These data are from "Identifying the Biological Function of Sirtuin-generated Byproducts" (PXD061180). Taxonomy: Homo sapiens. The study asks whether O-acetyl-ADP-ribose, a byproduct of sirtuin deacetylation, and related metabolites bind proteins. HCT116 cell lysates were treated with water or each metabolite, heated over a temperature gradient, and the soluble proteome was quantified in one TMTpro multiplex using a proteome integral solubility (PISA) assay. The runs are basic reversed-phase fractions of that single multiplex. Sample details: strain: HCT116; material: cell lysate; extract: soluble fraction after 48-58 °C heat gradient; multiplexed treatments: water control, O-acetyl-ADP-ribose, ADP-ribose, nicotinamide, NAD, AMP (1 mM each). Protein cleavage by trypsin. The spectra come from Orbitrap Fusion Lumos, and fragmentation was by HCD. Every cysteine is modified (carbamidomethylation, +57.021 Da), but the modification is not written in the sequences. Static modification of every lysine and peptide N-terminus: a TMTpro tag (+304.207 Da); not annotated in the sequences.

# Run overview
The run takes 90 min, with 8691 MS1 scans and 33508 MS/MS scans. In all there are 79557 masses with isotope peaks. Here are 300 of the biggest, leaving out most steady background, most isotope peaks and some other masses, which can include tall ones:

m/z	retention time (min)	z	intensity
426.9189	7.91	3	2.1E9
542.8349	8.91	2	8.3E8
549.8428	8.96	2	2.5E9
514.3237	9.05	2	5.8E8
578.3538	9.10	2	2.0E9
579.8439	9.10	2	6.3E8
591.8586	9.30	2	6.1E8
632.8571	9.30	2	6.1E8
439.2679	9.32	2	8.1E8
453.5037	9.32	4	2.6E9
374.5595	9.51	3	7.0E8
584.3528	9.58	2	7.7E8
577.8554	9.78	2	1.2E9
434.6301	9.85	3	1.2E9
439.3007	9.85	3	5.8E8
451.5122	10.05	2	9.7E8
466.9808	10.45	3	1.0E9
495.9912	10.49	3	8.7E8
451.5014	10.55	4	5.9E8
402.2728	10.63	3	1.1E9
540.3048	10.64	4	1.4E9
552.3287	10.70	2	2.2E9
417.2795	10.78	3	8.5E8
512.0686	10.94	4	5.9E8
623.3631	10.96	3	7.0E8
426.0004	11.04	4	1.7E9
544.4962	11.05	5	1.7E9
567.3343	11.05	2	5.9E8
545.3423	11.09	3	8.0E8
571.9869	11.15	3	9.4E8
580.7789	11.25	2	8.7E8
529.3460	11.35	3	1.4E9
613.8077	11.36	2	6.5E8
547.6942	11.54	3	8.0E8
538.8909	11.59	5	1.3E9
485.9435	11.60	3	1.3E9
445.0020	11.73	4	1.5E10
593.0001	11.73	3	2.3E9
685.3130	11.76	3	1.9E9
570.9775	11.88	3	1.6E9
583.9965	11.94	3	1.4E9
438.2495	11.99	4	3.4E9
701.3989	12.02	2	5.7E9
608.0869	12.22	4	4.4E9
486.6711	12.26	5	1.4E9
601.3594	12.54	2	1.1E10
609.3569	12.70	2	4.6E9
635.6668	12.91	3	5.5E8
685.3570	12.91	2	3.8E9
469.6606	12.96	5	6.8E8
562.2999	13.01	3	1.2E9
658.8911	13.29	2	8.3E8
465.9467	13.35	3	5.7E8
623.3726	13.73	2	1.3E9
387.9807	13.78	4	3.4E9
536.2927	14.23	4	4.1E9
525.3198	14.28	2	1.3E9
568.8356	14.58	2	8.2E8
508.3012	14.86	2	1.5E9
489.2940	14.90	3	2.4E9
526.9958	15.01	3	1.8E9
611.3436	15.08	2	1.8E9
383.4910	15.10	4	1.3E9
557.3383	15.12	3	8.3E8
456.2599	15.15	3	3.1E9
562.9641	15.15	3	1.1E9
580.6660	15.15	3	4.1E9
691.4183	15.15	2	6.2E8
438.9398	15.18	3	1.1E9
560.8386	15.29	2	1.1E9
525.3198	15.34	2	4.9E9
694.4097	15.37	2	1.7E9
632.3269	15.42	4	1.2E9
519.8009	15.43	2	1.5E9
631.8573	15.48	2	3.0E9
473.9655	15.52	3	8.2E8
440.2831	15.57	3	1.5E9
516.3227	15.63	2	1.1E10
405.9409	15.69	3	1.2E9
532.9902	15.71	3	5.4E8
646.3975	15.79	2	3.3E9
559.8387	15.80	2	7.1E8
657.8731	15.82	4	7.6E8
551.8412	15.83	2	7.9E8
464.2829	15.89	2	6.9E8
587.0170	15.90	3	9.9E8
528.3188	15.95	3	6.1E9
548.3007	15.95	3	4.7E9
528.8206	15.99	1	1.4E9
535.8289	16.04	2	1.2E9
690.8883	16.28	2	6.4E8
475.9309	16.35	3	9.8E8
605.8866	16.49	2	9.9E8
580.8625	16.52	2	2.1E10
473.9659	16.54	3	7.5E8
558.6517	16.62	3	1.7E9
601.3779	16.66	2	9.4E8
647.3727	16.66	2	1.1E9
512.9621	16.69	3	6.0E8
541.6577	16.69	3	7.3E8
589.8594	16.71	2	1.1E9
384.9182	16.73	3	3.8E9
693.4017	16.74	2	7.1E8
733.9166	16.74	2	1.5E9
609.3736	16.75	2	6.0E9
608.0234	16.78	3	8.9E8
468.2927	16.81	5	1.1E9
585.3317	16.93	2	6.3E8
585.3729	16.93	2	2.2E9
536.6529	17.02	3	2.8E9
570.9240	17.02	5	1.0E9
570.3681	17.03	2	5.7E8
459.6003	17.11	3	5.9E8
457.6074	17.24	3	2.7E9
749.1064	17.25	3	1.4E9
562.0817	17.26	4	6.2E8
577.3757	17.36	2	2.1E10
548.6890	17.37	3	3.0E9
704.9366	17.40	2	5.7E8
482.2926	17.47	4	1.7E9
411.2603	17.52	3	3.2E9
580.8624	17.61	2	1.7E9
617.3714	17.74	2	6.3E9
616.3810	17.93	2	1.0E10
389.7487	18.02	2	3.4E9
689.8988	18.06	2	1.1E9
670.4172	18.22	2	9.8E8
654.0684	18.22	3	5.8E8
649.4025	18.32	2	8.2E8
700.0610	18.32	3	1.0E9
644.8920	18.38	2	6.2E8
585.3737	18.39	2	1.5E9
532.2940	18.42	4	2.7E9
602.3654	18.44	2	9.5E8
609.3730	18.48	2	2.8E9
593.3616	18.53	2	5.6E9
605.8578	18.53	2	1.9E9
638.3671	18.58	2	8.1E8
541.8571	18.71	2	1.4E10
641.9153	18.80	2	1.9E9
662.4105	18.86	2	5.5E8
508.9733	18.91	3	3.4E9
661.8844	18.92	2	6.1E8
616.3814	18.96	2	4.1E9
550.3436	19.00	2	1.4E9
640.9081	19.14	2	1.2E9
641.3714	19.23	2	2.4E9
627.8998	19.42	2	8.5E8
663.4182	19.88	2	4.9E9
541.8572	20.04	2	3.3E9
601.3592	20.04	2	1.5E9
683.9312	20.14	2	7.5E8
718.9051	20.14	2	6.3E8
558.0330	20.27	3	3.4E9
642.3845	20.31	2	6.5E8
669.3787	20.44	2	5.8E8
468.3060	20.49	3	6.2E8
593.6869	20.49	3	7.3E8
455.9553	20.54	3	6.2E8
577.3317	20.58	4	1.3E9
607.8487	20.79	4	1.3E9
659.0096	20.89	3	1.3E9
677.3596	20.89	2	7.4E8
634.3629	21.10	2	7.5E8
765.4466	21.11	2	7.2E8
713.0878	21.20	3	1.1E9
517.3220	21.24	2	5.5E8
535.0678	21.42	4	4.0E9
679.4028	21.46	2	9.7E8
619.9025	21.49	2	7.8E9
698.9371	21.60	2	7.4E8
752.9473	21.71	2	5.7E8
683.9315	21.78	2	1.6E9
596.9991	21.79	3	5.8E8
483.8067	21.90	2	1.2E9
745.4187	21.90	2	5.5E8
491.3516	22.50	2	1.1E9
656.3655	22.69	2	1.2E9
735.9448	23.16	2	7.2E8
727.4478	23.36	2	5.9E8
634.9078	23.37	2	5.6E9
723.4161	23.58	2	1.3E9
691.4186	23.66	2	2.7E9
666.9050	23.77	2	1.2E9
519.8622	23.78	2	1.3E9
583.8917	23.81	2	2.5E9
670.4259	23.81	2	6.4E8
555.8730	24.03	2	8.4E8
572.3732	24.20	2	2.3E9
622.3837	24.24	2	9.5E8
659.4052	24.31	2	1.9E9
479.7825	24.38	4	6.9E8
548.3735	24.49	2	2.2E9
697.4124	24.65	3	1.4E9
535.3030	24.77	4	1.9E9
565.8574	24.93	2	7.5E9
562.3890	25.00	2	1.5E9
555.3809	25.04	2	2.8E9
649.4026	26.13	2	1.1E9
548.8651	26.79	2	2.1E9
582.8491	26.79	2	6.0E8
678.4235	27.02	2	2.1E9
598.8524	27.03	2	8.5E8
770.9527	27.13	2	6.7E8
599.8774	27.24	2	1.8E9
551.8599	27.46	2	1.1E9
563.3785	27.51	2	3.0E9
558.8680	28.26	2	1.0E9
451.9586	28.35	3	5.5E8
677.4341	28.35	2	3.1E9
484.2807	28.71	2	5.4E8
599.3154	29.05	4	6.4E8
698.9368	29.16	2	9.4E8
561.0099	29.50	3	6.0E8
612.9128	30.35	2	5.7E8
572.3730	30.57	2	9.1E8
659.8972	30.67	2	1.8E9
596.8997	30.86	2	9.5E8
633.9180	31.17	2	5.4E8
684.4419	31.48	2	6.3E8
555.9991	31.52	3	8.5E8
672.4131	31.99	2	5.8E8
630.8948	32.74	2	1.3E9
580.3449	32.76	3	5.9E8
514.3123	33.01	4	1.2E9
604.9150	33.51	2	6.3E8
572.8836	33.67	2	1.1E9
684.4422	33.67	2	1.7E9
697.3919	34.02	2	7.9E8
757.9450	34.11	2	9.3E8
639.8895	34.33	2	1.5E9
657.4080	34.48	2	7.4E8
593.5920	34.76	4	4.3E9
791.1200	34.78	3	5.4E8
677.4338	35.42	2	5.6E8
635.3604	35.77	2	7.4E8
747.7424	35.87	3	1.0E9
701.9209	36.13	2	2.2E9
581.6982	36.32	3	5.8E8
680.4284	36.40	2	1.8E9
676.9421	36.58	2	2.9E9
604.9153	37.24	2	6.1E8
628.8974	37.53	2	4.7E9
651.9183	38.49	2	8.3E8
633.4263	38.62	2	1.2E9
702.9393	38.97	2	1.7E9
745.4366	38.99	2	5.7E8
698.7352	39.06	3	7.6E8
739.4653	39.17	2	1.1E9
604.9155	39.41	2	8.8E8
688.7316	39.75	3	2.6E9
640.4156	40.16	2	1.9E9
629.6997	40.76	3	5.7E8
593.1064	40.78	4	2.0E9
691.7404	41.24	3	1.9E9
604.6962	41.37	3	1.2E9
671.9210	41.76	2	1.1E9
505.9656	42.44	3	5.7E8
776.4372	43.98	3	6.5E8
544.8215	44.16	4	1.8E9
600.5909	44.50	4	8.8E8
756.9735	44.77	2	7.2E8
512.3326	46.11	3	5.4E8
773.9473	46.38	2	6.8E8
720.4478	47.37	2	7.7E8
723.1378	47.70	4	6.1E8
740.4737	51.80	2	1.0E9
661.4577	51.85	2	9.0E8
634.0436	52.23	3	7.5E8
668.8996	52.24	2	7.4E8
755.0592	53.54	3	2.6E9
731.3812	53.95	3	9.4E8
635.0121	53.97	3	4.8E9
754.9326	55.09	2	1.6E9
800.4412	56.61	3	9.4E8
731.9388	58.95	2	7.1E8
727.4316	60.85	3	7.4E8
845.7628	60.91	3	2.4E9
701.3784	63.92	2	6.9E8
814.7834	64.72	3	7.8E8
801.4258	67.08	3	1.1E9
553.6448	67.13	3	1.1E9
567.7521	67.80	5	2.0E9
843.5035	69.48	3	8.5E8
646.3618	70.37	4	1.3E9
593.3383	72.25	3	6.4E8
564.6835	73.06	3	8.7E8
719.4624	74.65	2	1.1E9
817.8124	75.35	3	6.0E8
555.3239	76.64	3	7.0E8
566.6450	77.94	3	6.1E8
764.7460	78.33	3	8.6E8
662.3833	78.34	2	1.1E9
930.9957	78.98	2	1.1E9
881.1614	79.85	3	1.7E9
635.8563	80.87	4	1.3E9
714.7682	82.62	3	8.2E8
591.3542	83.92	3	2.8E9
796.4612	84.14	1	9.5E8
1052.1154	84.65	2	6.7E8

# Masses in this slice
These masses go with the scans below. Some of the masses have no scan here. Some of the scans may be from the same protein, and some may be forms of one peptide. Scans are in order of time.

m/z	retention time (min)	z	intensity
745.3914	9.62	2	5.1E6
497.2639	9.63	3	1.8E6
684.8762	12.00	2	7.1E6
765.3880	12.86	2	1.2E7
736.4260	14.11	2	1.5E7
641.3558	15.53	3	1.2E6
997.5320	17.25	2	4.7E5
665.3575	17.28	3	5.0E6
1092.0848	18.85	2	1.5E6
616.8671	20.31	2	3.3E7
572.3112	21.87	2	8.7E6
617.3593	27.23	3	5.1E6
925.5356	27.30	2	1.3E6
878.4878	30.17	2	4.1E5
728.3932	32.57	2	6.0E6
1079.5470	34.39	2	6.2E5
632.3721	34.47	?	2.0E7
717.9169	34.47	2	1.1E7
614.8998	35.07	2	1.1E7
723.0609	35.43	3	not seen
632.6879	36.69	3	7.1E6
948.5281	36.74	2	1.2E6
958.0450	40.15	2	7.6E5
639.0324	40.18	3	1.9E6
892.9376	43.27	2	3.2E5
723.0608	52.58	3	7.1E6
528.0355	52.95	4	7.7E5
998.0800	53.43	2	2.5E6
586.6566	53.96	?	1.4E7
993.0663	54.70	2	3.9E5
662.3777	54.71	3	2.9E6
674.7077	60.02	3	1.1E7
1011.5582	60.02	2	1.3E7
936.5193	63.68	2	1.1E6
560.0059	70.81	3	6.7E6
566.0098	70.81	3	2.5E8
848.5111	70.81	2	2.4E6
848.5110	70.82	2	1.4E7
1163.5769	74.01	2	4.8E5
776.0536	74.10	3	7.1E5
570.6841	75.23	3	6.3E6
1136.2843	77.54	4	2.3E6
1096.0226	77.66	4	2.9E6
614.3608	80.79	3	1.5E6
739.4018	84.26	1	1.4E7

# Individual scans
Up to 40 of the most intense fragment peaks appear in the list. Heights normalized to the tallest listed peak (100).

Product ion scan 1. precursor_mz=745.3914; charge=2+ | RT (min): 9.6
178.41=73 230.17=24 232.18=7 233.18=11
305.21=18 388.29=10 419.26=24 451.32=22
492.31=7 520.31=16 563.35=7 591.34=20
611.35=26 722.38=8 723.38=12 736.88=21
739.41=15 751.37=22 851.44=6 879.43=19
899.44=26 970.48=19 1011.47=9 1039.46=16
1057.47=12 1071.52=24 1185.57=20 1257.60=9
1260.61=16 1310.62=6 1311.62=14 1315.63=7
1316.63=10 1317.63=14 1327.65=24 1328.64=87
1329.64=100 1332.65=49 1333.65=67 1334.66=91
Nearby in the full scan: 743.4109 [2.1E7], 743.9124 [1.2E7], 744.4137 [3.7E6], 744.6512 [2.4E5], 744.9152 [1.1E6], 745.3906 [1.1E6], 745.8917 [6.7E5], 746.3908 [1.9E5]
Top candidate: NTACQCK
Estimated confidence: firm
Assigned peaks:
- 305.21: intact tag
- 419.26: b1
- 451.32: y1
- 492.31: a2
- 520.31: b2
- 563.35: a3
- 591.34: b3
- 611.35: y2
- 722.38: y3-NH3
- 723.38: a4
- 736.88: precursor-NH3(2+)
- 739.41: y3
- 751.37: b4
- 851.44: a5
- 879.43: b5
- 899.44: y4
- 970.48: y5
- 1011.47: a6
- 1039.46: b6
- 1071.52: y6

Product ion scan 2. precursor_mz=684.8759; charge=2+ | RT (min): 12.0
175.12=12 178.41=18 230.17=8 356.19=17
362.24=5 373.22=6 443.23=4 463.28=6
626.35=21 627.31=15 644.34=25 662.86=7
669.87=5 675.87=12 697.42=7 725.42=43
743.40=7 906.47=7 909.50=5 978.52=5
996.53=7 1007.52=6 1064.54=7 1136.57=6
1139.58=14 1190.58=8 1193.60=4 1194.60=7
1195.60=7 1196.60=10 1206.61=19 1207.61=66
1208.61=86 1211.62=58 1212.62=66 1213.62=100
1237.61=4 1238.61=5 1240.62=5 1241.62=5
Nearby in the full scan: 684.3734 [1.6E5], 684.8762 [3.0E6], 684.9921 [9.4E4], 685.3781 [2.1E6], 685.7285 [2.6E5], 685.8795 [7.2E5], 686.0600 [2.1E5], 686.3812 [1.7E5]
Top candidate: GTYVPSSPTR
Estimated confidence: firm
Assigned peaks:
- 175.12: y1
- 356.19: y3-NH3
- 362.24: b1
- 373.22: y3
- 443.23: y4-NH3
- 463.28: b2
- 626.35: b3
- 627.31: y6-NH3
- 644.34: y6
- 675.87: precursor-H2O(2+)
- 697.42: a4
- 725.42: b4
- 743.40: y7
- 906.47: y8
- 909.50: b6
- 978.52: b7-H2O
- 996.53: b7
- 1007.52: y9

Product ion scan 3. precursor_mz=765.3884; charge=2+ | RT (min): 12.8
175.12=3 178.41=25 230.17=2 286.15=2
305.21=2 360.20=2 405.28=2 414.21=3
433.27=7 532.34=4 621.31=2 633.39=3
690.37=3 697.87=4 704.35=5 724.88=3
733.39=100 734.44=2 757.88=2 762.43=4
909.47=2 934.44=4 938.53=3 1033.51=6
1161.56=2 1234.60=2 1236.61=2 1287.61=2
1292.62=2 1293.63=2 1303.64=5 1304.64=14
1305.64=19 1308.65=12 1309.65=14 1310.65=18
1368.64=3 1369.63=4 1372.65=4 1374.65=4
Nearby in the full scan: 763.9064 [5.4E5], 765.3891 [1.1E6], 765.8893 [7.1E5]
Top candidate: QVTEM[Oxidation]FNQGR
Estimated confidence: good
Assigned peaks:
- 175.12: y1
- 305.21: intact tag
- 360.20: y3
- 405.28: a1
- 433.27: b1
- 532.34: b2
- 621.31: y5
- 633.39: b3
- 704.35: y6-CH4SO
- 733.39: precursor-CH4SO(2+)
- 734.44: a4
- 762.43: b4
- 909.47: b5
- 934.44: y8-CH4SO
- 1033.51: y9-CH4SO

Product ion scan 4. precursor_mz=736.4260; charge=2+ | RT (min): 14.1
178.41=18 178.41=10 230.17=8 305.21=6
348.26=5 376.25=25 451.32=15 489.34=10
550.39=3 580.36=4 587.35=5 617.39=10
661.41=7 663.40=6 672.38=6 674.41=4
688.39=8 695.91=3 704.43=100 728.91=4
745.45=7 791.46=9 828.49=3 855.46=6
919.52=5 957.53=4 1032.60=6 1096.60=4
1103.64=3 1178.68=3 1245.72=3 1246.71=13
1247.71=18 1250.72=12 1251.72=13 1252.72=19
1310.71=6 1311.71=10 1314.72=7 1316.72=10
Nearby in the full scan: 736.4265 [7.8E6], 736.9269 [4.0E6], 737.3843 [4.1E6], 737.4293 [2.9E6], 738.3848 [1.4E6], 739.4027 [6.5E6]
Top candidate: ALQGAM[Oxidation]EK
Estimated confidence: firm
Assigned peaks:
- 305.21: intact tag
- 348.26: a1
- 376.25: b1
- 451.32: y1
- 489.34: b2
- 580.36: y2
- 617.39: b3
- 663.40: y3-CH4SO
- 674.41: b4
- 704.43: precursor-CH4SO(2+)
- 745.45: b5
- 791.46: y5-CH4SO
- 828.49: b6-CH4SO
- 855.46: y5
- 919.52: y6-CH4SO
- 957.53: b7-CH4SO
- 1032.60: y7-CH4SO
- 1096.60: y7

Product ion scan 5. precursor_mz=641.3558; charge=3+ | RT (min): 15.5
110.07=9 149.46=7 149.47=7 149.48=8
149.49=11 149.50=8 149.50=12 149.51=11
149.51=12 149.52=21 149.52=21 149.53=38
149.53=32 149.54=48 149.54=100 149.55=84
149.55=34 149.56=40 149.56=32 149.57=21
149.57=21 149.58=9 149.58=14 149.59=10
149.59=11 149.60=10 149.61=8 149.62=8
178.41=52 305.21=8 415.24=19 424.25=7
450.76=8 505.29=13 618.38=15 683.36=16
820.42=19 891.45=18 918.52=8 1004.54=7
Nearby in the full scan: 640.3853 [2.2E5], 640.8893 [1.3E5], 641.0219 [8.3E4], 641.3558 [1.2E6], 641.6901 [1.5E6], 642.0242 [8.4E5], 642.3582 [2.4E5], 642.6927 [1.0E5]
Top candidate: AELQTALAHTQHAAR
Estimated confidence: good
Assigned peaks:
- 110.07: immonium H
- 305.21: intact tag
- 505.29: b2
- 618.38: b3
- 683.36: y6
- 820.42: y7
- 891.45: y8
- 918.52: b6
- 1004.54: y9

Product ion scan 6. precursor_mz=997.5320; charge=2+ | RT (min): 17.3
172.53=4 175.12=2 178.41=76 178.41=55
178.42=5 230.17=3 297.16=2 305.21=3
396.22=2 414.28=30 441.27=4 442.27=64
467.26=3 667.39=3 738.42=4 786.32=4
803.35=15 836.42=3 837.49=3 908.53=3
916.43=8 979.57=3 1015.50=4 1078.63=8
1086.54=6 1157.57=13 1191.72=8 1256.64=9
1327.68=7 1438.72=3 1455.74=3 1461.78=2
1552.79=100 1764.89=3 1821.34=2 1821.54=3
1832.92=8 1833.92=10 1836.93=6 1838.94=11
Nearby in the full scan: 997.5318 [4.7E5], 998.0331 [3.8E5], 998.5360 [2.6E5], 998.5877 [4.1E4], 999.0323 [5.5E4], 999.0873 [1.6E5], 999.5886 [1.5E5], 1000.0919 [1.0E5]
Top candidate: HPQAVAAVLPAGGCGER
Estimated confidence: firm
Assigned peaks:
- 175.12: y1
- 297.16: PQA internal
- 305.21: intact tag
- 396.22: PQAV internal
- 414.28: a1
- 442.27: b1
- 467.26: PQAVA internal
- 667.39: b3
- 738.42: b4
- 786.32: y8-NH3
- 803.35: y8
- 837.49: b5
- 908.53: b6
- 916.43: y9
- 979.57: b7
- 1015.50: y10
- 1078.63: b8
- 1086.54: y11
- 1157.57: y12
- 1191.72: b9
- 1256.64: y13
- 1327.68: y14
- 1438.72: y15-NH3
- 1455.74: y15
- 1552.79: y16

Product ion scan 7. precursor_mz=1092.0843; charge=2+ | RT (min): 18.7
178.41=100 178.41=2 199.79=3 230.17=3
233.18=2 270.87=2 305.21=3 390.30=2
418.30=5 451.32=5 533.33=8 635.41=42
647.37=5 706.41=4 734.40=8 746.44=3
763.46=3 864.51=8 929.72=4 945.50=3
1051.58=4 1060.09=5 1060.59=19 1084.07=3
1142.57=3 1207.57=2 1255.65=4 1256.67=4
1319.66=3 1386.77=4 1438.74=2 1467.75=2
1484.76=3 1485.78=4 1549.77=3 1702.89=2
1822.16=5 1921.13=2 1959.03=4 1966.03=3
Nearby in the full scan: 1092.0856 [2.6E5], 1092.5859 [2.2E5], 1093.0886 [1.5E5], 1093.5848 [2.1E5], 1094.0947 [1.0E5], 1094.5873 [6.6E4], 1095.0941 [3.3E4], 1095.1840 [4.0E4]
Top candidate: LDNSPNM[Oxidation]NITQPSK
Estimated confidence: firm
Assigned peaks:
- 305.21: intact tag
- 390.30: a1
- 418.30: b1
- 451.32: y1
- 533.33: b2
- 635.41: y3
- 647.37: b3
- 706.41: a4
- 734.40: b4
- 746.44: y4-NH3
- 763.46: y4
- 864.51: y5
- 945.50: b6
- 1060.09: precursor-CH4SO(2+)
- 1142.57: b8-CH4SO
- 1255.65: b9-CH4SO
- 1256.67: b9-CH4SO isotope
- 1319.66: b9
- 1484.76: b11-CH4SO
- 1485.78: b11-CH4SO isotope

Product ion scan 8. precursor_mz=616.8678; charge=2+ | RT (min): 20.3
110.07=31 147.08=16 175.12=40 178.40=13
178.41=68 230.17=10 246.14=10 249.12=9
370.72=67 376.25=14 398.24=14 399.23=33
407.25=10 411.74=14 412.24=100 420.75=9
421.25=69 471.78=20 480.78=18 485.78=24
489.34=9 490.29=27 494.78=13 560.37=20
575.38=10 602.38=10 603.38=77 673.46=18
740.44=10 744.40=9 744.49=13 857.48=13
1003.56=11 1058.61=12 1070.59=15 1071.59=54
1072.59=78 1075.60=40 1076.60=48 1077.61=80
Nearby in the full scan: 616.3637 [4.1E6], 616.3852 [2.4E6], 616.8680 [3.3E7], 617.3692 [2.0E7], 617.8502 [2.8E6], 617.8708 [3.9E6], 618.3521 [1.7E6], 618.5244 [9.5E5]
Top candidate: ALALAQADR
Estimated confidence: good
Assigned peaks:
- 175.12: y1
- 376.25: b1
- 489.34: b2
- 560.37: b3
- 673.46: b4
- 744.40: y7
- 744.49: b5
- 857.48: y8
- 1058.61: b8

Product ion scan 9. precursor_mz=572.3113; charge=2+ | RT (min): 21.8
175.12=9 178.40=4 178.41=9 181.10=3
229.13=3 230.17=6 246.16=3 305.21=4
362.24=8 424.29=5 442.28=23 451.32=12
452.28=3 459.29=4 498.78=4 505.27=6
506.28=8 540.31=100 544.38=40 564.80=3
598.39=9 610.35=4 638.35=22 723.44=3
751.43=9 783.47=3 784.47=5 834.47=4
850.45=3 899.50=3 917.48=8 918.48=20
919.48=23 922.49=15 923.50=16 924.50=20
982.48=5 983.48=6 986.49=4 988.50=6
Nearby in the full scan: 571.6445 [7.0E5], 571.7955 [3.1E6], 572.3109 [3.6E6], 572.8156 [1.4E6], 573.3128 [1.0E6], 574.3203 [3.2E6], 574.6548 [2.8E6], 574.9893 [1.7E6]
Top candidate: unassigned

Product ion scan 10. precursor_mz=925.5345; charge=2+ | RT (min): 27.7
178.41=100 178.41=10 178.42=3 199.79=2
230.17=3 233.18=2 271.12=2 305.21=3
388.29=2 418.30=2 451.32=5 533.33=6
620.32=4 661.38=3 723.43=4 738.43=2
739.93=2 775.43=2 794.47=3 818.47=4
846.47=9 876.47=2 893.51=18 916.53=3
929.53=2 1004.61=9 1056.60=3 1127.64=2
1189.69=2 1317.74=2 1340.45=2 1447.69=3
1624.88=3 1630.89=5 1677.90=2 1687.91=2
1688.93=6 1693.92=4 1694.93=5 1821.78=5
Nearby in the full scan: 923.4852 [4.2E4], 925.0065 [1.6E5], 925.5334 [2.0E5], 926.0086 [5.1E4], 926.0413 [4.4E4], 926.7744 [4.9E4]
Top candidate: LDQGGAPLAGTNK
Estimated confidence: firm
Assigned peaks:
- 305.21: intact tag
- 418.30: b1
- 451.32: y1
- 533.33: b2
- 661.38: b3
- 723.43: y4
- 775.43: b5
- 794.47: y5
- 818.47: a6
- 846.47: b6
- 916.53: precursor-H2O(2+)
- 1004.61: y7
- 1056.60: b8
- 1127.64: b9
- 1189.69: y10
- 1317.74: y11

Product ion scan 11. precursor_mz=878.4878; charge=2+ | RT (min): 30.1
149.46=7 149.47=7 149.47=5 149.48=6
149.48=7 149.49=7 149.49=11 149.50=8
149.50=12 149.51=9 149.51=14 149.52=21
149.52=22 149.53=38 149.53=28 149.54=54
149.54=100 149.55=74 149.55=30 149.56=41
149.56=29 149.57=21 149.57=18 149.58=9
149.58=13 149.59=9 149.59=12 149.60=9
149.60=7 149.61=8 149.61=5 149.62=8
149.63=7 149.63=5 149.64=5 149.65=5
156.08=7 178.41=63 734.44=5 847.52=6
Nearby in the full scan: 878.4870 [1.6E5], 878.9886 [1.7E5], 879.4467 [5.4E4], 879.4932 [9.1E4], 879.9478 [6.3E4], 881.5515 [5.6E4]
Top candidate: TITNLQQQIQQH
Estimated confidence: tentative
Assigned peaks:
- 156.08: y1
- 734.44: b4
- 847.52: b5

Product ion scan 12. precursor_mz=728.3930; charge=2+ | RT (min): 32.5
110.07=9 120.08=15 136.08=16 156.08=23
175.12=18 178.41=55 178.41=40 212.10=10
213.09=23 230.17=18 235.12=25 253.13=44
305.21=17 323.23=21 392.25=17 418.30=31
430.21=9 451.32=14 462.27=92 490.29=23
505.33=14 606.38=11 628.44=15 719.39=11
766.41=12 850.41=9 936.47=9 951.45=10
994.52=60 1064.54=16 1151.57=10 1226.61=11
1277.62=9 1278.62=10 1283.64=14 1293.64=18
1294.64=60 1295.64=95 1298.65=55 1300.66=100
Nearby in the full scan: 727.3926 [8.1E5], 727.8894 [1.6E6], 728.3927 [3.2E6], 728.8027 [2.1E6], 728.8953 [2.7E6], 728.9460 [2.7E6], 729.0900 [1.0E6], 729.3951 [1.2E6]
Top candidate: SITCLDISSR
Estimated confidence: firm
Assigned peaks:
- 175.12: y1
- 305.21: intact tag
- 392.25: b1
- 462.27: y4
- 505.33: b2
- 606.38: b3
- 719.39: precursor-H2O(2+)
- 766.41: b4
- 850.41: y7
- 951.45: y8
- 994.52: b6
- 1064.54: y9

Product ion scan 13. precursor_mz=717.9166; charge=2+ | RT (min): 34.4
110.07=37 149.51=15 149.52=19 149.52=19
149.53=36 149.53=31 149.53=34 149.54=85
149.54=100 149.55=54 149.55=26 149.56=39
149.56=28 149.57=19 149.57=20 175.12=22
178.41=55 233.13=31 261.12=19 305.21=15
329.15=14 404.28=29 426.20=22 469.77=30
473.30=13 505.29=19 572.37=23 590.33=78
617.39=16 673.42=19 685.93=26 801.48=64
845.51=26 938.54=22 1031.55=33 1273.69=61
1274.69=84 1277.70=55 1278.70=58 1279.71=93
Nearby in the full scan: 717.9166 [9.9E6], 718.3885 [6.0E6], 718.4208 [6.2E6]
Top candidate: VVNIDTNSLR
Estimated confidence: good
Assigned peaks:
- 175.12: y1
- 305.21: intact tag
- 404.28: b1
- 590.33: y5
- 617.39: b3
- 845.51: b5
- 1031.55: y9

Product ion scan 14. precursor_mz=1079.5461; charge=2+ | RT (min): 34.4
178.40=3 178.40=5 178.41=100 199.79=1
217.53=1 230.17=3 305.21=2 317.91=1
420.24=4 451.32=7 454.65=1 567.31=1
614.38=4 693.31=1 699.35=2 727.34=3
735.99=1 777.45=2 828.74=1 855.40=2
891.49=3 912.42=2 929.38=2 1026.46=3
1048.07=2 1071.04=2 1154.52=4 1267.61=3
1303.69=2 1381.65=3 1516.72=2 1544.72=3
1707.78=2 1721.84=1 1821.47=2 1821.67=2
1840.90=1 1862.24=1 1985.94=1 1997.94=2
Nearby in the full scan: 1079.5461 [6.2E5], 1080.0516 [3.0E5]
Top candidate: DFCQGNQLNYYK
Estimated confidence: firm
Assigned peaks:
- 305.21: intact tag
- 420.24: b1
- 451.32: y1
- 567.31: b2
- 614.38: y2
- 699.35: a3
- 727.34: b3
- 777.45: y3
- 855.40: b4
- 891.49: y4
- 912.42: b5
- 1026.46: b6
- 1071.04: precursor-NH3(2+)
- 1154.52: b7
- 1267.61: b8
- 1303.69: y8
- 1381.65: b9
- 1516.72: a10
- 1544.72: b10
- 1707.78: b11

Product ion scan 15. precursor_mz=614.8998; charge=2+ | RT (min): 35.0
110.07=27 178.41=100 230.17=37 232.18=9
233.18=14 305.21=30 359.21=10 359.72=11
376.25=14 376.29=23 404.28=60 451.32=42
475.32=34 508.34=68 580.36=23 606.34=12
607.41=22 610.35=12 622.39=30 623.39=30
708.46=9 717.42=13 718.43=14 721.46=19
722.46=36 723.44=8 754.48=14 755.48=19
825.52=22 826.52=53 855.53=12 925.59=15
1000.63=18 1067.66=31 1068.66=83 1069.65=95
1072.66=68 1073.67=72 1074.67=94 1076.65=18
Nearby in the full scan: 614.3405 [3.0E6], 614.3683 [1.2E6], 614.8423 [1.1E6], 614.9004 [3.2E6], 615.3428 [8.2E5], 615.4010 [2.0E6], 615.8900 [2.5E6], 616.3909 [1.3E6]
Top candidate: no confident match

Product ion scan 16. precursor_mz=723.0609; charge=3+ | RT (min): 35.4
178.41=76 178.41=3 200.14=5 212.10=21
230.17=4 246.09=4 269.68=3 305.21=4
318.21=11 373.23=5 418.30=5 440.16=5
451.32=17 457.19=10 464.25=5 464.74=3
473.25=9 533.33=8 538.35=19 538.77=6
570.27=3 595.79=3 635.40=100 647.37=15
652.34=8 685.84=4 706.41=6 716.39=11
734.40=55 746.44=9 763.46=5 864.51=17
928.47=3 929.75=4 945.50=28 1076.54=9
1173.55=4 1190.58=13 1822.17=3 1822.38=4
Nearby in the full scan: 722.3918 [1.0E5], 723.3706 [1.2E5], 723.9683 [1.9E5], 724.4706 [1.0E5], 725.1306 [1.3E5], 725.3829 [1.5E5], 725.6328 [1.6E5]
Compared with scan 7, the neutral mass is about 15.99 Da lighter. Recurring here: that scan's b2, b3, b4, b6, y1, y3, y4 and y5.
Top candidate: LDNSPNMNITQPSK
Estimated confidence: firm
Assigned peaks:
- 212.10: PN internal
- 246.09: NM internal
- 269.68: y2(2+)
- 305.21: intact tag
- 318.21: y3(2+)
- 373.23: y4-H2O(2+)
- 418.30: b1
- 451.32: y1
- 457.19: PNMN internal
- 533.33: b2
- 538.35: y2
- 570.27: PNMNI internal
- 635.40: y3
- 647.37: b3
- 706.41: a4
- 716.39: b4-H2O
- 734.40: b4
- 746.44: y4-NH3
- 763.46: y4
- 864.51: y5
- 928.47: b6-NH3
- 945.50: b6
- 1076.54: b7
- 1173.55: b8-NH3
- 1190.58: b8

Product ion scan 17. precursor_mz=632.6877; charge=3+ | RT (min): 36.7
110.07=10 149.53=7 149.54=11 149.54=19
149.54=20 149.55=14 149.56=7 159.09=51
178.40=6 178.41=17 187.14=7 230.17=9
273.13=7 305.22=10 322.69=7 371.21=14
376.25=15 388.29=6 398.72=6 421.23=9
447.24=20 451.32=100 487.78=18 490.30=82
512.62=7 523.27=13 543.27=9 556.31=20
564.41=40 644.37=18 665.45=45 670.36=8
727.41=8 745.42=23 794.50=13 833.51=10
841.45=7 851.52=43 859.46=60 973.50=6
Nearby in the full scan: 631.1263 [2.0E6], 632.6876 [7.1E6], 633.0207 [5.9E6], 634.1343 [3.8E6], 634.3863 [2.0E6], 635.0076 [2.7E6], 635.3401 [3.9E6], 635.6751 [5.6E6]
Top candidate: ANPGTNWGETLK
Estimated confidence: firm
Assigned peaks:
- 159.09: immonium W
- 305.22: intact tag
- 376.25: b1
- 451.32: y1
- 490.30: b2
- 564.41: y2
- 644.37: b4
- 665.45: y3
- 727.41: b5-H2O
- 745.42: b5
- 794.50: y4
- 833.51: y5-H2O
- 841.45: b6-H2O
- 851.52: y5
- 859.46: b6

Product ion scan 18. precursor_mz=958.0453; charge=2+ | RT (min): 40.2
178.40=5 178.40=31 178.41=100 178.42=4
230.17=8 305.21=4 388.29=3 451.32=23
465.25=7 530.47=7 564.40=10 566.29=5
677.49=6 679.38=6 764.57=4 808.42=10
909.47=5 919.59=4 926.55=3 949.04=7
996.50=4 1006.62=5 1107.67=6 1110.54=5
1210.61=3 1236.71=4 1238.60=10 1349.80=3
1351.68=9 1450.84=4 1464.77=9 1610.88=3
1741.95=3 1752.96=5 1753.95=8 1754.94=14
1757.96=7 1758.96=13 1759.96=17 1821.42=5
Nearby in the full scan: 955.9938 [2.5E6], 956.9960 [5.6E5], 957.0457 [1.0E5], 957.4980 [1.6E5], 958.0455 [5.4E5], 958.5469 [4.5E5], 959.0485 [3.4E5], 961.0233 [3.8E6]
Top candidate: CTLETSNQLLK
Estimated confidence: firm
Assigned peaks:
- 305.21: intact tag
- 451.32: y1
- 465.25: b1
- 564.40: y2
- 566.29: b2
- 677.49: y3
- 679.38: b3
- 808.42: b4
- 909.47: b5
- 919.59: y5
- 949.04: precursor-H2O(2+)
- 996.50: b6
- 1006.62: y6
- 1107.67: y7
- 1110.54: b7
- 1210.61: a8
- 1236.71: y8
- 1238.60: b8
- 1349.80: y9
- 1351.68: b9
- 1450.84: y10
- 1464.77: b10

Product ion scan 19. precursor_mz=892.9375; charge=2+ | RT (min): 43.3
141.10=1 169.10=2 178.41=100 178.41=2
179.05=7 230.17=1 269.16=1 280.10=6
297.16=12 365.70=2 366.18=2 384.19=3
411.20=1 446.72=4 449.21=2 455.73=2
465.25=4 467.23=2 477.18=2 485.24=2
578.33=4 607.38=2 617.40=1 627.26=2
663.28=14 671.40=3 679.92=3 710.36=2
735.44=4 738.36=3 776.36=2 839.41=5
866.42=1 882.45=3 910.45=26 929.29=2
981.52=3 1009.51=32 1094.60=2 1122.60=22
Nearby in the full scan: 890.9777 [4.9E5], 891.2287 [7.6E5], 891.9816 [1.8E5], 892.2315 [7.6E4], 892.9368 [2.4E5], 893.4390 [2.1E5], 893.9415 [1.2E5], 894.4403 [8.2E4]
Top candidate: CICTAVIPAQSTC
Estimated confidence: firm
Assigned peaks:
- 141.10: PA-CO internal
- 169.10: PA internal
- 179.05: y1
- 280.10: y2
- 297.16: PAQ internal
- 384.19: PAQS internal
- 465.25: b1
- 477.18: y4-H2O
- 485.24: PAQST internal
- 578.33: b2
- 663.28: y6
- 710.36: a3
- 738.36: b3
- 776.36: y7
- 839.41: b4
- 882.45: a5
- 910.45: b5
- 981.52: a6
- 1009.51: b6
- 1094.60: a7
- 1122.60: b7

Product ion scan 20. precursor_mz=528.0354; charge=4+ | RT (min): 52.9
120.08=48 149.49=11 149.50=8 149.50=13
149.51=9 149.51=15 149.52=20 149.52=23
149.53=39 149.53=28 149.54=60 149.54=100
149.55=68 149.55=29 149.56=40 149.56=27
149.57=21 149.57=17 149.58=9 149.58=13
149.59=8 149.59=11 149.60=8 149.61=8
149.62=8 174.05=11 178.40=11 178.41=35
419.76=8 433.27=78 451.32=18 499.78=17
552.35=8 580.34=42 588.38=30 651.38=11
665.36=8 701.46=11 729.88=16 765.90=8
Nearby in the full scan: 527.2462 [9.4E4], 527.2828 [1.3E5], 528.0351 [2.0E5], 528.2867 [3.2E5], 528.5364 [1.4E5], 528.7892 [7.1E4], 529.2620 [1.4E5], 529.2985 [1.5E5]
Top candidate: QFAEW[Dioxidation]ICHLHK
Estimated confidence: good
Assigned peaks:
- 120.08: immonium F
- 419.76: y4(2+)
- 433.27: b1
- 451.32: y1
- 499.78: y5(2+)
- 552.35: a2
- 580.34: b2
- 588.38: y2
- 651.38: b3
- 665.36: y7(2+)
- 701.46: y3
- 729.88: y8(2+)

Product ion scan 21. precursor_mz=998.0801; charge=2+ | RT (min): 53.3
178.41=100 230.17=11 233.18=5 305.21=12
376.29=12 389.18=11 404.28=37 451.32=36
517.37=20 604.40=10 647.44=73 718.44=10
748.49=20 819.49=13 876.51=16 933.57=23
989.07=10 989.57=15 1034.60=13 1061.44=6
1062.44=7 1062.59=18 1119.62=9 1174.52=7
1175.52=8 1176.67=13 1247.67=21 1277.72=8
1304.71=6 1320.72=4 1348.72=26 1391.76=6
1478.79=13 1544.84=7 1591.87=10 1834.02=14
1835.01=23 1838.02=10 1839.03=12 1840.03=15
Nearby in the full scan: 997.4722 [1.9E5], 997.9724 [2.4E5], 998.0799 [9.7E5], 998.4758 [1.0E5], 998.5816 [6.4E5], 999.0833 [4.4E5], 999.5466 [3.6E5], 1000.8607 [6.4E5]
Top candidate: VLSNTGWGQTPVK
Estimated confidence: firm
Assigned peaks:
- 305.21: intact tag
- 376.29: a1
- 404.28: b1
- 451.32: y1
- 517.37: b2
- 604.40: b3
- 647.44: y3
- 718.44: b4
- 748.49: y4
- 819.49: b5
- 876.51: b6
- 933.57: y6
- 989.07: precursor-H2O(2+)
- 989.57: precursor-NH3(2+)
- 1034.60: a7
- 1062.59: b7
- 1119.62: b8
- 1176.67: y8
- 1247.67: b9
- 1277.72: y9
- 1320.72: a10
- 1348.72: b10
- 1391.76: y10
- 1478.79: y11
- 1544.84: b12
- 1591.87: y12

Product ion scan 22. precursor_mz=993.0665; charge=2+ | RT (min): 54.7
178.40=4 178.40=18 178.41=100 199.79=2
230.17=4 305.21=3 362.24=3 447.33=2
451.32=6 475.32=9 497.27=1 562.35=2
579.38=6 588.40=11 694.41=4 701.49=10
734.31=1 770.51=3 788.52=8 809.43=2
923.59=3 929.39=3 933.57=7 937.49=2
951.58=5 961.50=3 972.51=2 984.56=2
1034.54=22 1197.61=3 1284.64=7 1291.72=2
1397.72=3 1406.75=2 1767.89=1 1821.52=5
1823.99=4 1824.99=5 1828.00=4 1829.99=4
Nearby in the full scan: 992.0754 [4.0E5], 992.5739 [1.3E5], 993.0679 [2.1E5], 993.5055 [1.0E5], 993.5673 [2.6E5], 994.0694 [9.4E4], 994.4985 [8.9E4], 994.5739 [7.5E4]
Top candidate: GLLISYPQDDQK
Estimated confidence: firm
Assigned peaks:
- 305.21: intact tag
- 362.24: b1
- 447.33: a2
- 451.32: y1
- 475.32: b2
- 562.35: y2-NH3
- 579.38: y2
- 588.40: b3
- 694.41: y3
- 701.49: b4
- 770.51: b5-H2O
- 788.52: b5
- 809.43: y4
- 923.59: a6
- 933.57: b6-H2O
- 937.49: y5
- 951.58: b6
- 1034.54: y6
- 1197.61: y7
- 1284.64: y8
- 1291.72: b9
- 1397.72: y9
- 1406.75: b10

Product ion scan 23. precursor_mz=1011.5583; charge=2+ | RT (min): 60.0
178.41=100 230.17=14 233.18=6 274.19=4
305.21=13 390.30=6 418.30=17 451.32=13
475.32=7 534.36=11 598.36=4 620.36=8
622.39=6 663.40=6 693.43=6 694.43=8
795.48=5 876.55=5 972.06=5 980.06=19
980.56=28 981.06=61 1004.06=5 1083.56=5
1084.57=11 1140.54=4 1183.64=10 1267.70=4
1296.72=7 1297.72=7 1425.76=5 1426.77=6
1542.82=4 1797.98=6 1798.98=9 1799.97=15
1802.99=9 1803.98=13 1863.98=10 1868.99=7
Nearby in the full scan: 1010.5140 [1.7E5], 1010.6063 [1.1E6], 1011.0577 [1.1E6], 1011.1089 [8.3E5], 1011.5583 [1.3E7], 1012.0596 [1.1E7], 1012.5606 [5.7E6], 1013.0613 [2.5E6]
Top candidate: LGFATSSDVIEM[Oxidation]K
Estimated confidence: good
Assigned peaks:
- 305.21: intact tag
- 390.30: a1
- 418.30: b1
- 451.32: y1
- 475.32: b2
- 534.36: y2-CH4SO
- 598.36: y2
- 622.39: b3
- 663.40: y3-CH4SO
- 693.43: b4
- 1083.56: b8

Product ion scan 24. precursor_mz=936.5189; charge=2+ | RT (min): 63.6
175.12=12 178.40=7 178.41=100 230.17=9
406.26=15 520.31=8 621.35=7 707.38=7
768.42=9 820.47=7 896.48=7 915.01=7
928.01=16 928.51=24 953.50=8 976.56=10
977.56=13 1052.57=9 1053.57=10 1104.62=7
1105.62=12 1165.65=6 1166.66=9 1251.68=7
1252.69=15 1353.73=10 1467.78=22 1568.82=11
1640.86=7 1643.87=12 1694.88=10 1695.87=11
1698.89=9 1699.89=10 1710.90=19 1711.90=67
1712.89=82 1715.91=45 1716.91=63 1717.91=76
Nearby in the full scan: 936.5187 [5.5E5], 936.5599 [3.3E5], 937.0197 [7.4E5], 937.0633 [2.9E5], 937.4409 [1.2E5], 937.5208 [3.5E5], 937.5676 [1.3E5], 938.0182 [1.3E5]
Top candidate: TNTFQGVIFQGSIR
Estimated confidence: firm
Assigned peaks:
- 175.12: y1
- 406.26: b1
- 520.31: b2
- 621.35: b3
- 707.38: y6
- 768.42: b4
- 820.47: y7
- 896.48: b5
- 953.50: b6
- 976.56: y9
- 1052.57: b7
- 1053.57: b7 isotope
- 1104.62: y10
- 1165.65: b8
- 1251.68: y11

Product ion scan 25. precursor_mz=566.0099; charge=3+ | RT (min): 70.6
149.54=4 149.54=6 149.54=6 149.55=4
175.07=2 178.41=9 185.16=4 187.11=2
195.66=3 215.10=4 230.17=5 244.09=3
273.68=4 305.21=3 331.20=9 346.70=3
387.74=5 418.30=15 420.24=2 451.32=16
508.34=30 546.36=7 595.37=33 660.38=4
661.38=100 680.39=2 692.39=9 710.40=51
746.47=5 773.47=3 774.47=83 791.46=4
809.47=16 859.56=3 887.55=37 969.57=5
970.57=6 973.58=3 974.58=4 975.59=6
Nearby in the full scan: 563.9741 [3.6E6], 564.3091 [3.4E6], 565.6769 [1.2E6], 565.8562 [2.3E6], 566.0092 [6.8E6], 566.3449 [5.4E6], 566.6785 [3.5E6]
Top candidate: IQDLLVDSGK
Estimated confidence: firm
Assigned peaks:
- 187.11: VD-CO internal
- 215.10: VD internal
- 244.09: QD internal
- 305.21: intact tag
- 346.70: y4-H2O(2+)
- 418.30: b1
- 451.32: y1
- 508.34: y2
- 546.36: b2
- 595.37: y3
- 661.38: b3
- 692.39: y4-H2O
- 710.40: y4
- 746.47: a4
- 774.47: b4
- 791.46: y5-H2O
- 809.47: y5
- 859.56: a5
- 887.55: b5

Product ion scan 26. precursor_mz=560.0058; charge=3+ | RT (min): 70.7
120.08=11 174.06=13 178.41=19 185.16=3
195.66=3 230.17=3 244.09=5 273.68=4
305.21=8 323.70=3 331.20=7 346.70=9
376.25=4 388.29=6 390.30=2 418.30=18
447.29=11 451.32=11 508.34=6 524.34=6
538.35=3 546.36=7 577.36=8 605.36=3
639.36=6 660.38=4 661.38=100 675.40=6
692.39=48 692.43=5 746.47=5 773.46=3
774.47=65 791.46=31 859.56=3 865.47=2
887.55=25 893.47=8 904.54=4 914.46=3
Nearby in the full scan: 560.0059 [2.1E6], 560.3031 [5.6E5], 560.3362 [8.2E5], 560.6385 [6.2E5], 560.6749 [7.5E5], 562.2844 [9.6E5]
Against scan 25, this peptide measures about 18.01 Da lighter. Shared peaks include scan 25's b1, b2, b3, b4, b5, y1 and y2. Shifted by that mass: scan 25's y3 to 577.36, y4 to 692.39, y5 to 791.46.
Top candidate: IQDLLVDS[Dehydrated]GK
Estimated confidence: fair
Not ruled out: IQDLLVD[Dehydrated]SGK - speculative
Positional isomers that this scan does not fully resolve.
Assigned peaks (best match):
- 244.09: QD internal
- 305.21: intact tag
- 346.70: y4(2+)
- 390.30: a1
- 418.30: b1
- 451.32: y1
- 508.34: y2
- 546.36: b2
- 577.36: y3
- 661.38: b3
- 692.39: y4
- 746.47: a4
- 774.47: b4
- 791.46: y5
- 859.56: a5
- 887.55: b5
- 904.54: y6

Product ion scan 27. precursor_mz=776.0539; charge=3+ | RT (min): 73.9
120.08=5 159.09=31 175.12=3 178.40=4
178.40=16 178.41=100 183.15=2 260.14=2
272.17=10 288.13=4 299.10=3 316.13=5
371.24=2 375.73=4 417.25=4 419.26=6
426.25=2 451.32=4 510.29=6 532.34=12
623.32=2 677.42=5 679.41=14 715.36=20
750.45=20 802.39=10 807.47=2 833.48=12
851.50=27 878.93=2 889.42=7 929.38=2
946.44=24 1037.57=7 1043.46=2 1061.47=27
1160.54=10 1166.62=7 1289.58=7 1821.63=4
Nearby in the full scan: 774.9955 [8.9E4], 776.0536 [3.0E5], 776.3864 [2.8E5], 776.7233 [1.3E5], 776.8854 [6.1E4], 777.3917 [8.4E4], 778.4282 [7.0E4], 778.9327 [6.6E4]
Top candidate: NLFATWEVDGSSPSCVPR
Estimated confidence: firm
Assigned peaks:
- 120.08: immonium F
- 159.09: immonium W
- 175.12: y1
- 260.14: TW-CO internal
- 272.17: y2
- 288.13: TW internal
- 316.13: WE internal
- 371.24: y3
- 419.26: b1
- 532.34: b2
- 679.41: b3
- 715.36: y6
- 750.45: b4
- 802.39: y7
- 833.48: b5-H2O
- 851.50: b5
- 889.42: y8
- 946.44: y9
- 1037.57: b6
- 1043.46: y10-H2O
- 1061.47: y10
- 1160.54: y11
- 1166.62: b7
- 1289.58: y12

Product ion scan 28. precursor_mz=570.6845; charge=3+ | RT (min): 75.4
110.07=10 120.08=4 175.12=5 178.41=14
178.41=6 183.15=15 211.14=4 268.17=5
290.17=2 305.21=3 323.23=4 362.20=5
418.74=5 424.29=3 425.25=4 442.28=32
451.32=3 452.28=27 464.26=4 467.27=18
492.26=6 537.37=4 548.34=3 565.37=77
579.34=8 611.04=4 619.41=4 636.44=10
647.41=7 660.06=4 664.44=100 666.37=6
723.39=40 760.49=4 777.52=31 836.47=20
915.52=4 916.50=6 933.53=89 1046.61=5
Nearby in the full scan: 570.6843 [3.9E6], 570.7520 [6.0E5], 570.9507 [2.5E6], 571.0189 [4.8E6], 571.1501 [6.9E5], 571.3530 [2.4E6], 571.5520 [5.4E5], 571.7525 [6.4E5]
Top candidate: FLVIPLGSHPVAR
Estimated confidence: firm
Assigned peaks:
- 110.07: immonium H
- 120.08: immonium F
- 175.12: y1
- 183.15: IP-CO internal
- 211.14: IP internal
- 268.17: PLG internal
- 290.17: y5(2+)
- 305.21: intact tag
- 362.20: y7(2+)
- 418.74: y8(2+)
- 424.29: a1
- 425.25: y4-NH3
- 442.28: y4
- 452.28: b1
- 467.27: y9(2+)
- 492.26: PLGSH internal
- 537.37: a2
- 565.37: b2
- 579.34: y5
- 636.44: a3
- 664.44: b3
- 666.37: y6
- 723.39: y7
- 777.52: b4
- 836.47: y8
- 915.52: y9-H2O
- 916.50: y9-NH3
- 933.53: y9
- 1046.61: y10

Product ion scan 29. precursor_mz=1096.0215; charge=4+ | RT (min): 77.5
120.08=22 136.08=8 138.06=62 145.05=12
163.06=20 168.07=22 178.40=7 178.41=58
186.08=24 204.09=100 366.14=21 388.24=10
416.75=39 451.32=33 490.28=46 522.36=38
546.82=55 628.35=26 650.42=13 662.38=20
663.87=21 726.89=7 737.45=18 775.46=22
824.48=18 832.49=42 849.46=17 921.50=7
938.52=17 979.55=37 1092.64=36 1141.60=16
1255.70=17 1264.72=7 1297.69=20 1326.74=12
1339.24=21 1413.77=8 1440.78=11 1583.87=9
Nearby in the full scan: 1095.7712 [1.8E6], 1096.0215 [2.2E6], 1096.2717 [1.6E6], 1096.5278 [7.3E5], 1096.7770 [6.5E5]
Top candidate: GQTALGFLYASGLGVN[Glycan:HexNAc2Hex8]SSQAK selected as M+1
Estimated confidence: good
Assigned peaks:
- 120.08: immonium F
- 136.08: immonium Y
- 138.06: oxonium HexNAc fragment
- 168.07: oxonium HexNAc-2H2O
- 186.08: oxonium HexNAc-H2O
- 204.09: oxonium HexNAc
- 366.14: oxonium HexHexNAc
- 451.32: y1
- 522.36: y2
- 650.42: y3
- 662.38: b4
- 737.45: y4
- 775.46: b5
- 824.48: y5
- 832.49: b6
- 921.50: y6-NH3
- 938.52: y6
- 979.55: b7
- 1092.64: b8
- 1255.70: b9
- 1264.72: y10
- 1326.74: b10
- 1339.24: Y0(2+)
- 1413.77: b11
- 1440.78: Y1(2+)
- 1583.87: b13

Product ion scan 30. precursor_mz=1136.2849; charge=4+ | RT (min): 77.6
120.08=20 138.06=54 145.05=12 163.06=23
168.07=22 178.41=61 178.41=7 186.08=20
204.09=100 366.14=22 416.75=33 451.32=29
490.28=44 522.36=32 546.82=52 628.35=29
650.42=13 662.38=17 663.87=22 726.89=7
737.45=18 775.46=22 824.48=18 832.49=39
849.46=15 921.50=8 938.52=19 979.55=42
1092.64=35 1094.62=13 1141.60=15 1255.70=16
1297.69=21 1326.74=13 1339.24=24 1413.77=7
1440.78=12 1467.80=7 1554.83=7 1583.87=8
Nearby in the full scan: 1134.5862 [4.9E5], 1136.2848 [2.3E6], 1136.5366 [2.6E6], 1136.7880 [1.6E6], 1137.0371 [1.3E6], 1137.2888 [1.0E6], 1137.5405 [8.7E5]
Top candidate: GQTALGFLYASGLGVN[Glycan:HexNAc2Hex9]SSQAK
Estimated confidence: good
Assigned peaks:
- 120.08: immonium F
- 138.06: oxonium HexNAc fragment
- 168.07: oxonium HexNAc-2H2O
- 186.08: oxonium HexNAc-H2O
- 204.09: oxonium HexNAc
- 366.14: oxonium HexHexNAc
- 451.32: y1
- 522.36: y2
- 650.42: y3
- 662.38: b4
- 737.45: y4
- 775.46: b5
- 824.48: y5
- 832.49: b6
- 921.50: y6-NH3
- 938.52: y6
- 979.55: b7
- 1092.64: b8
- 1094.62: y8
- 1255.70: b9
- 1326.74: b10
- 1339.24: Y0(2+)
- 1413.77: b11
- 1440.78: Y1(2+)
- 1583.87: b13

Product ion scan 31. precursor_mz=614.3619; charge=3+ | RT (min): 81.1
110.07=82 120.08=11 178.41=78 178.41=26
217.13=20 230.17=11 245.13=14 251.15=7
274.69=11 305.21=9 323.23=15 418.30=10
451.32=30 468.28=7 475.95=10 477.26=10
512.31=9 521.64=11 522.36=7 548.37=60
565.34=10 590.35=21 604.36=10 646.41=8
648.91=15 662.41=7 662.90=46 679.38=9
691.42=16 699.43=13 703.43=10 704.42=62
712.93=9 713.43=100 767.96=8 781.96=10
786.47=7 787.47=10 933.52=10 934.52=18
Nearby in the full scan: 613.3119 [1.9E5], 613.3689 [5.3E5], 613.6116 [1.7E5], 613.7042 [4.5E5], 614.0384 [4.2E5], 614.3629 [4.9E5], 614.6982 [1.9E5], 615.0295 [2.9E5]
Top candidate: not identified

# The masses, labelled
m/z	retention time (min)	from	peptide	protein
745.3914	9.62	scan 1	NTACQCK	TNFRSF10A
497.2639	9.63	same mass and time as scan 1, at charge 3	NTACQCK	TNFRSF10A
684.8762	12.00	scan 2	GTYVPSSPTR	WIPI2
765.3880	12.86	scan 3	QVTEM[Oxidation]FNQGR	WIPI2
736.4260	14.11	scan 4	ALQGAM[Oxidation]EK	GOLGA2
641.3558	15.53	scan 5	AELQTALAHTQHAAR	GOLGA2
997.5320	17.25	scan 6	HPQAVAAVLPAGGCGER	CRPPA
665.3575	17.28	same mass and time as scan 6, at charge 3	HPQAVAAVLPAGGCGER	CRPPA
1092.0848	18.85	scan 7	LDNSPNM[Oxidation]NITQPSK	NCOA3
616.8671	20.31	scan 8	ALALAQADR	CIP2A
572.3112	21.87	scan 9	unknown	-
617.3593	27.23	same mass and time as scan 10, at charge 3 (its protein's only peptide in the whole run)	LDQGGAPLAGTNK	ALDOB (rests on one peptide)
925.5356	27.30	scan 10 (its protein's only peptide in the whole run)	LDQGGAPLAGTNK	ALDOB (rests on one peptide)
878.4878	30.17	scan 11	TITNLQQQIQQH (only a guess)	TNRC6C, if the peptide is right
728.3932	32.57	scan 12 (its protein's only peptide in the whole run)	SITCLDISSR	PAAF1 (rests on one peptide)
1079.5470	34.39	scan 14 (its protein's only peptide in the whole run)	DFCQGNQLNYYK	DICER1 (rests on one peptide)
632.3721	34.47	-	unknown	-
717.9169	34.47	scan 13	VVNIDTNSLR	NCOA3
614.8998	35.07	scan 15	unknown	-
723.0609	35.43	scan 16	LDNSPNMNITQPSK	NCOA3
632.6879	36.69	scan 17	ANPGTNWGETLK	TNRC6C
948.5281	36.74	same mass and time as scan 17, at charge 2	ANPGTNWGETLK	TNRC6C
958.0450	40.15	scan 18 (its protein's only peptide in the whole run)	CTLETSNQLLK	TRIT1 (rests on one peptide)
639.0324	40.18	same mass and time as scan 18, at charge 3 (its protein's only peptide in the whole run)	CTLETSNQLLK	TRIT1 (rests on one peptide)
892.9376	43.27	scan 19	CICTAVIPAQSTC	OLFM2
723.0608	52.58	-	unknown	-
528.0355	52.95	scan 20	QFAEW[Dioxidation]ICHLHK	MTREX
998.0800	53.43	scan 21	VLSNTGWGQTPVK	TNRC6C
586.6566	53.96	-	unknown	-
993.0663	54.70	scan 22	GLLISYPQDDQK	CRPPA
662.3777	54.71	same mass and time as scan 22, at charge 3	GLLISYPQDDQK	CRPPA
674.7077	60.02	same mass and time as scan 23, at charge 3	LGFATSSDVIEM[Oxidation]K	MTREX
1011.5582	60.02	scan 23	LGFATSSDVIEM[Oxidation]K	MTREX
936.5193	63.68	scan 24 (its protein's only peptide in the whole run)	TNTFQGVIFQGSIR	KIAA0930 (rests on one peptide)
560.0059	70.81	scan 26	IQDLLVDS[Dehydrated]GK (site uncertain)	TNFRSF10A
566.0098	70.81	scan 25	IQDLLVDSGK	TNFRSF10A
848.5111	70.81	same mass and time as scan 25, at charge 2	IQDLLVDSGK	TNFRSF10A
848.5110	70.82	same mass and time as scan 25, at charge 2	IQDLLVDSGK	TNFRSF10A
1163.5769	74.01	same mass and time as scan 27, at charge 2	NLFATWEVDGSSPSCVPR	PACS2
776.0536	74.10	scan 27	NLFATWEVDGSSPSCVPR	PACS2
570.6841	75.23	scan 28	FLVIPLGSHPVAR	PACS2
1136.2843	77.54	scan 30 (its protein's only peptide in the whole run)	GQTALGFLYASGLGVN[Glycan:HexNAc2Hex9]SSQAK	SEL1L (rests on one peptide)
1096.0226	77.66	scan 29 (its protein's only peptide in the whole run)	GQTALGFLYASGLGVN[Glycan:HexNAc2Hex8]SSQAK selected as M+1	SEL1L (rests on one peptide)
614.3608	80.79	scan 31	unknown	-
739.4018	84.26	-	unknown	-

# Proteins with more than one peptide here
- Scans 1, 25 and 26: 2 peptides of Tumor necrosis factor receptor superfamily member 10A (TNFRSF10A, O00220). These scans cover residues 185-191 and 444-453 of its 468 residues.
- Scans 2 and 3: 2 peptides of WD repeat domain phosphoinositide-interacting protein 2 (WIPI2, Q9Y4P8). These scans cover residues 309-318 and 407-416 of its 454 residues.
- Scans 4 and 5: 2 peptides of Golgin subfamily A member 2 (GOLGA2, Q08379). These scans cover residues 231-245 and 800-807 of its 1002 residues.
- Scans 6 and 22: 2 peptides of D-ribitol-5-phosphate cytidylyltransferase (CRPPA, A4D126). These scans cover residues 43-59 and 410-421 of its 451 residues.
- Scans 7, 13 and 16: 2 peptides of Nuclear receptor coactivator 3 (NCOA3, Q9Y6Q9). These scans cover residues 277-286 and 548-561 of its 1424 residues.
- Scans 17 and 21: 2 peptides of Trinucleotide repeat-containing gene 6C protein (TNRC6C, Q9HCJ0). These scans cover residues 653-665 and 859-870 of its 1936 residues. Scan 11 may belong here too.
- Scans 20 and 23: 2 peptides of Exosome RNA helicase MTR4 (MTREX, P42285). These scans cover residues 291-301 and 861-873 of its 1042 residues.
- Scans 27 and 28: 2 peptides of Phosphofurin acidic cluster sorting protein 2 (PACS2, Q86VP3). These scans cover residues 23-40 and 584-596 of its 889 residues.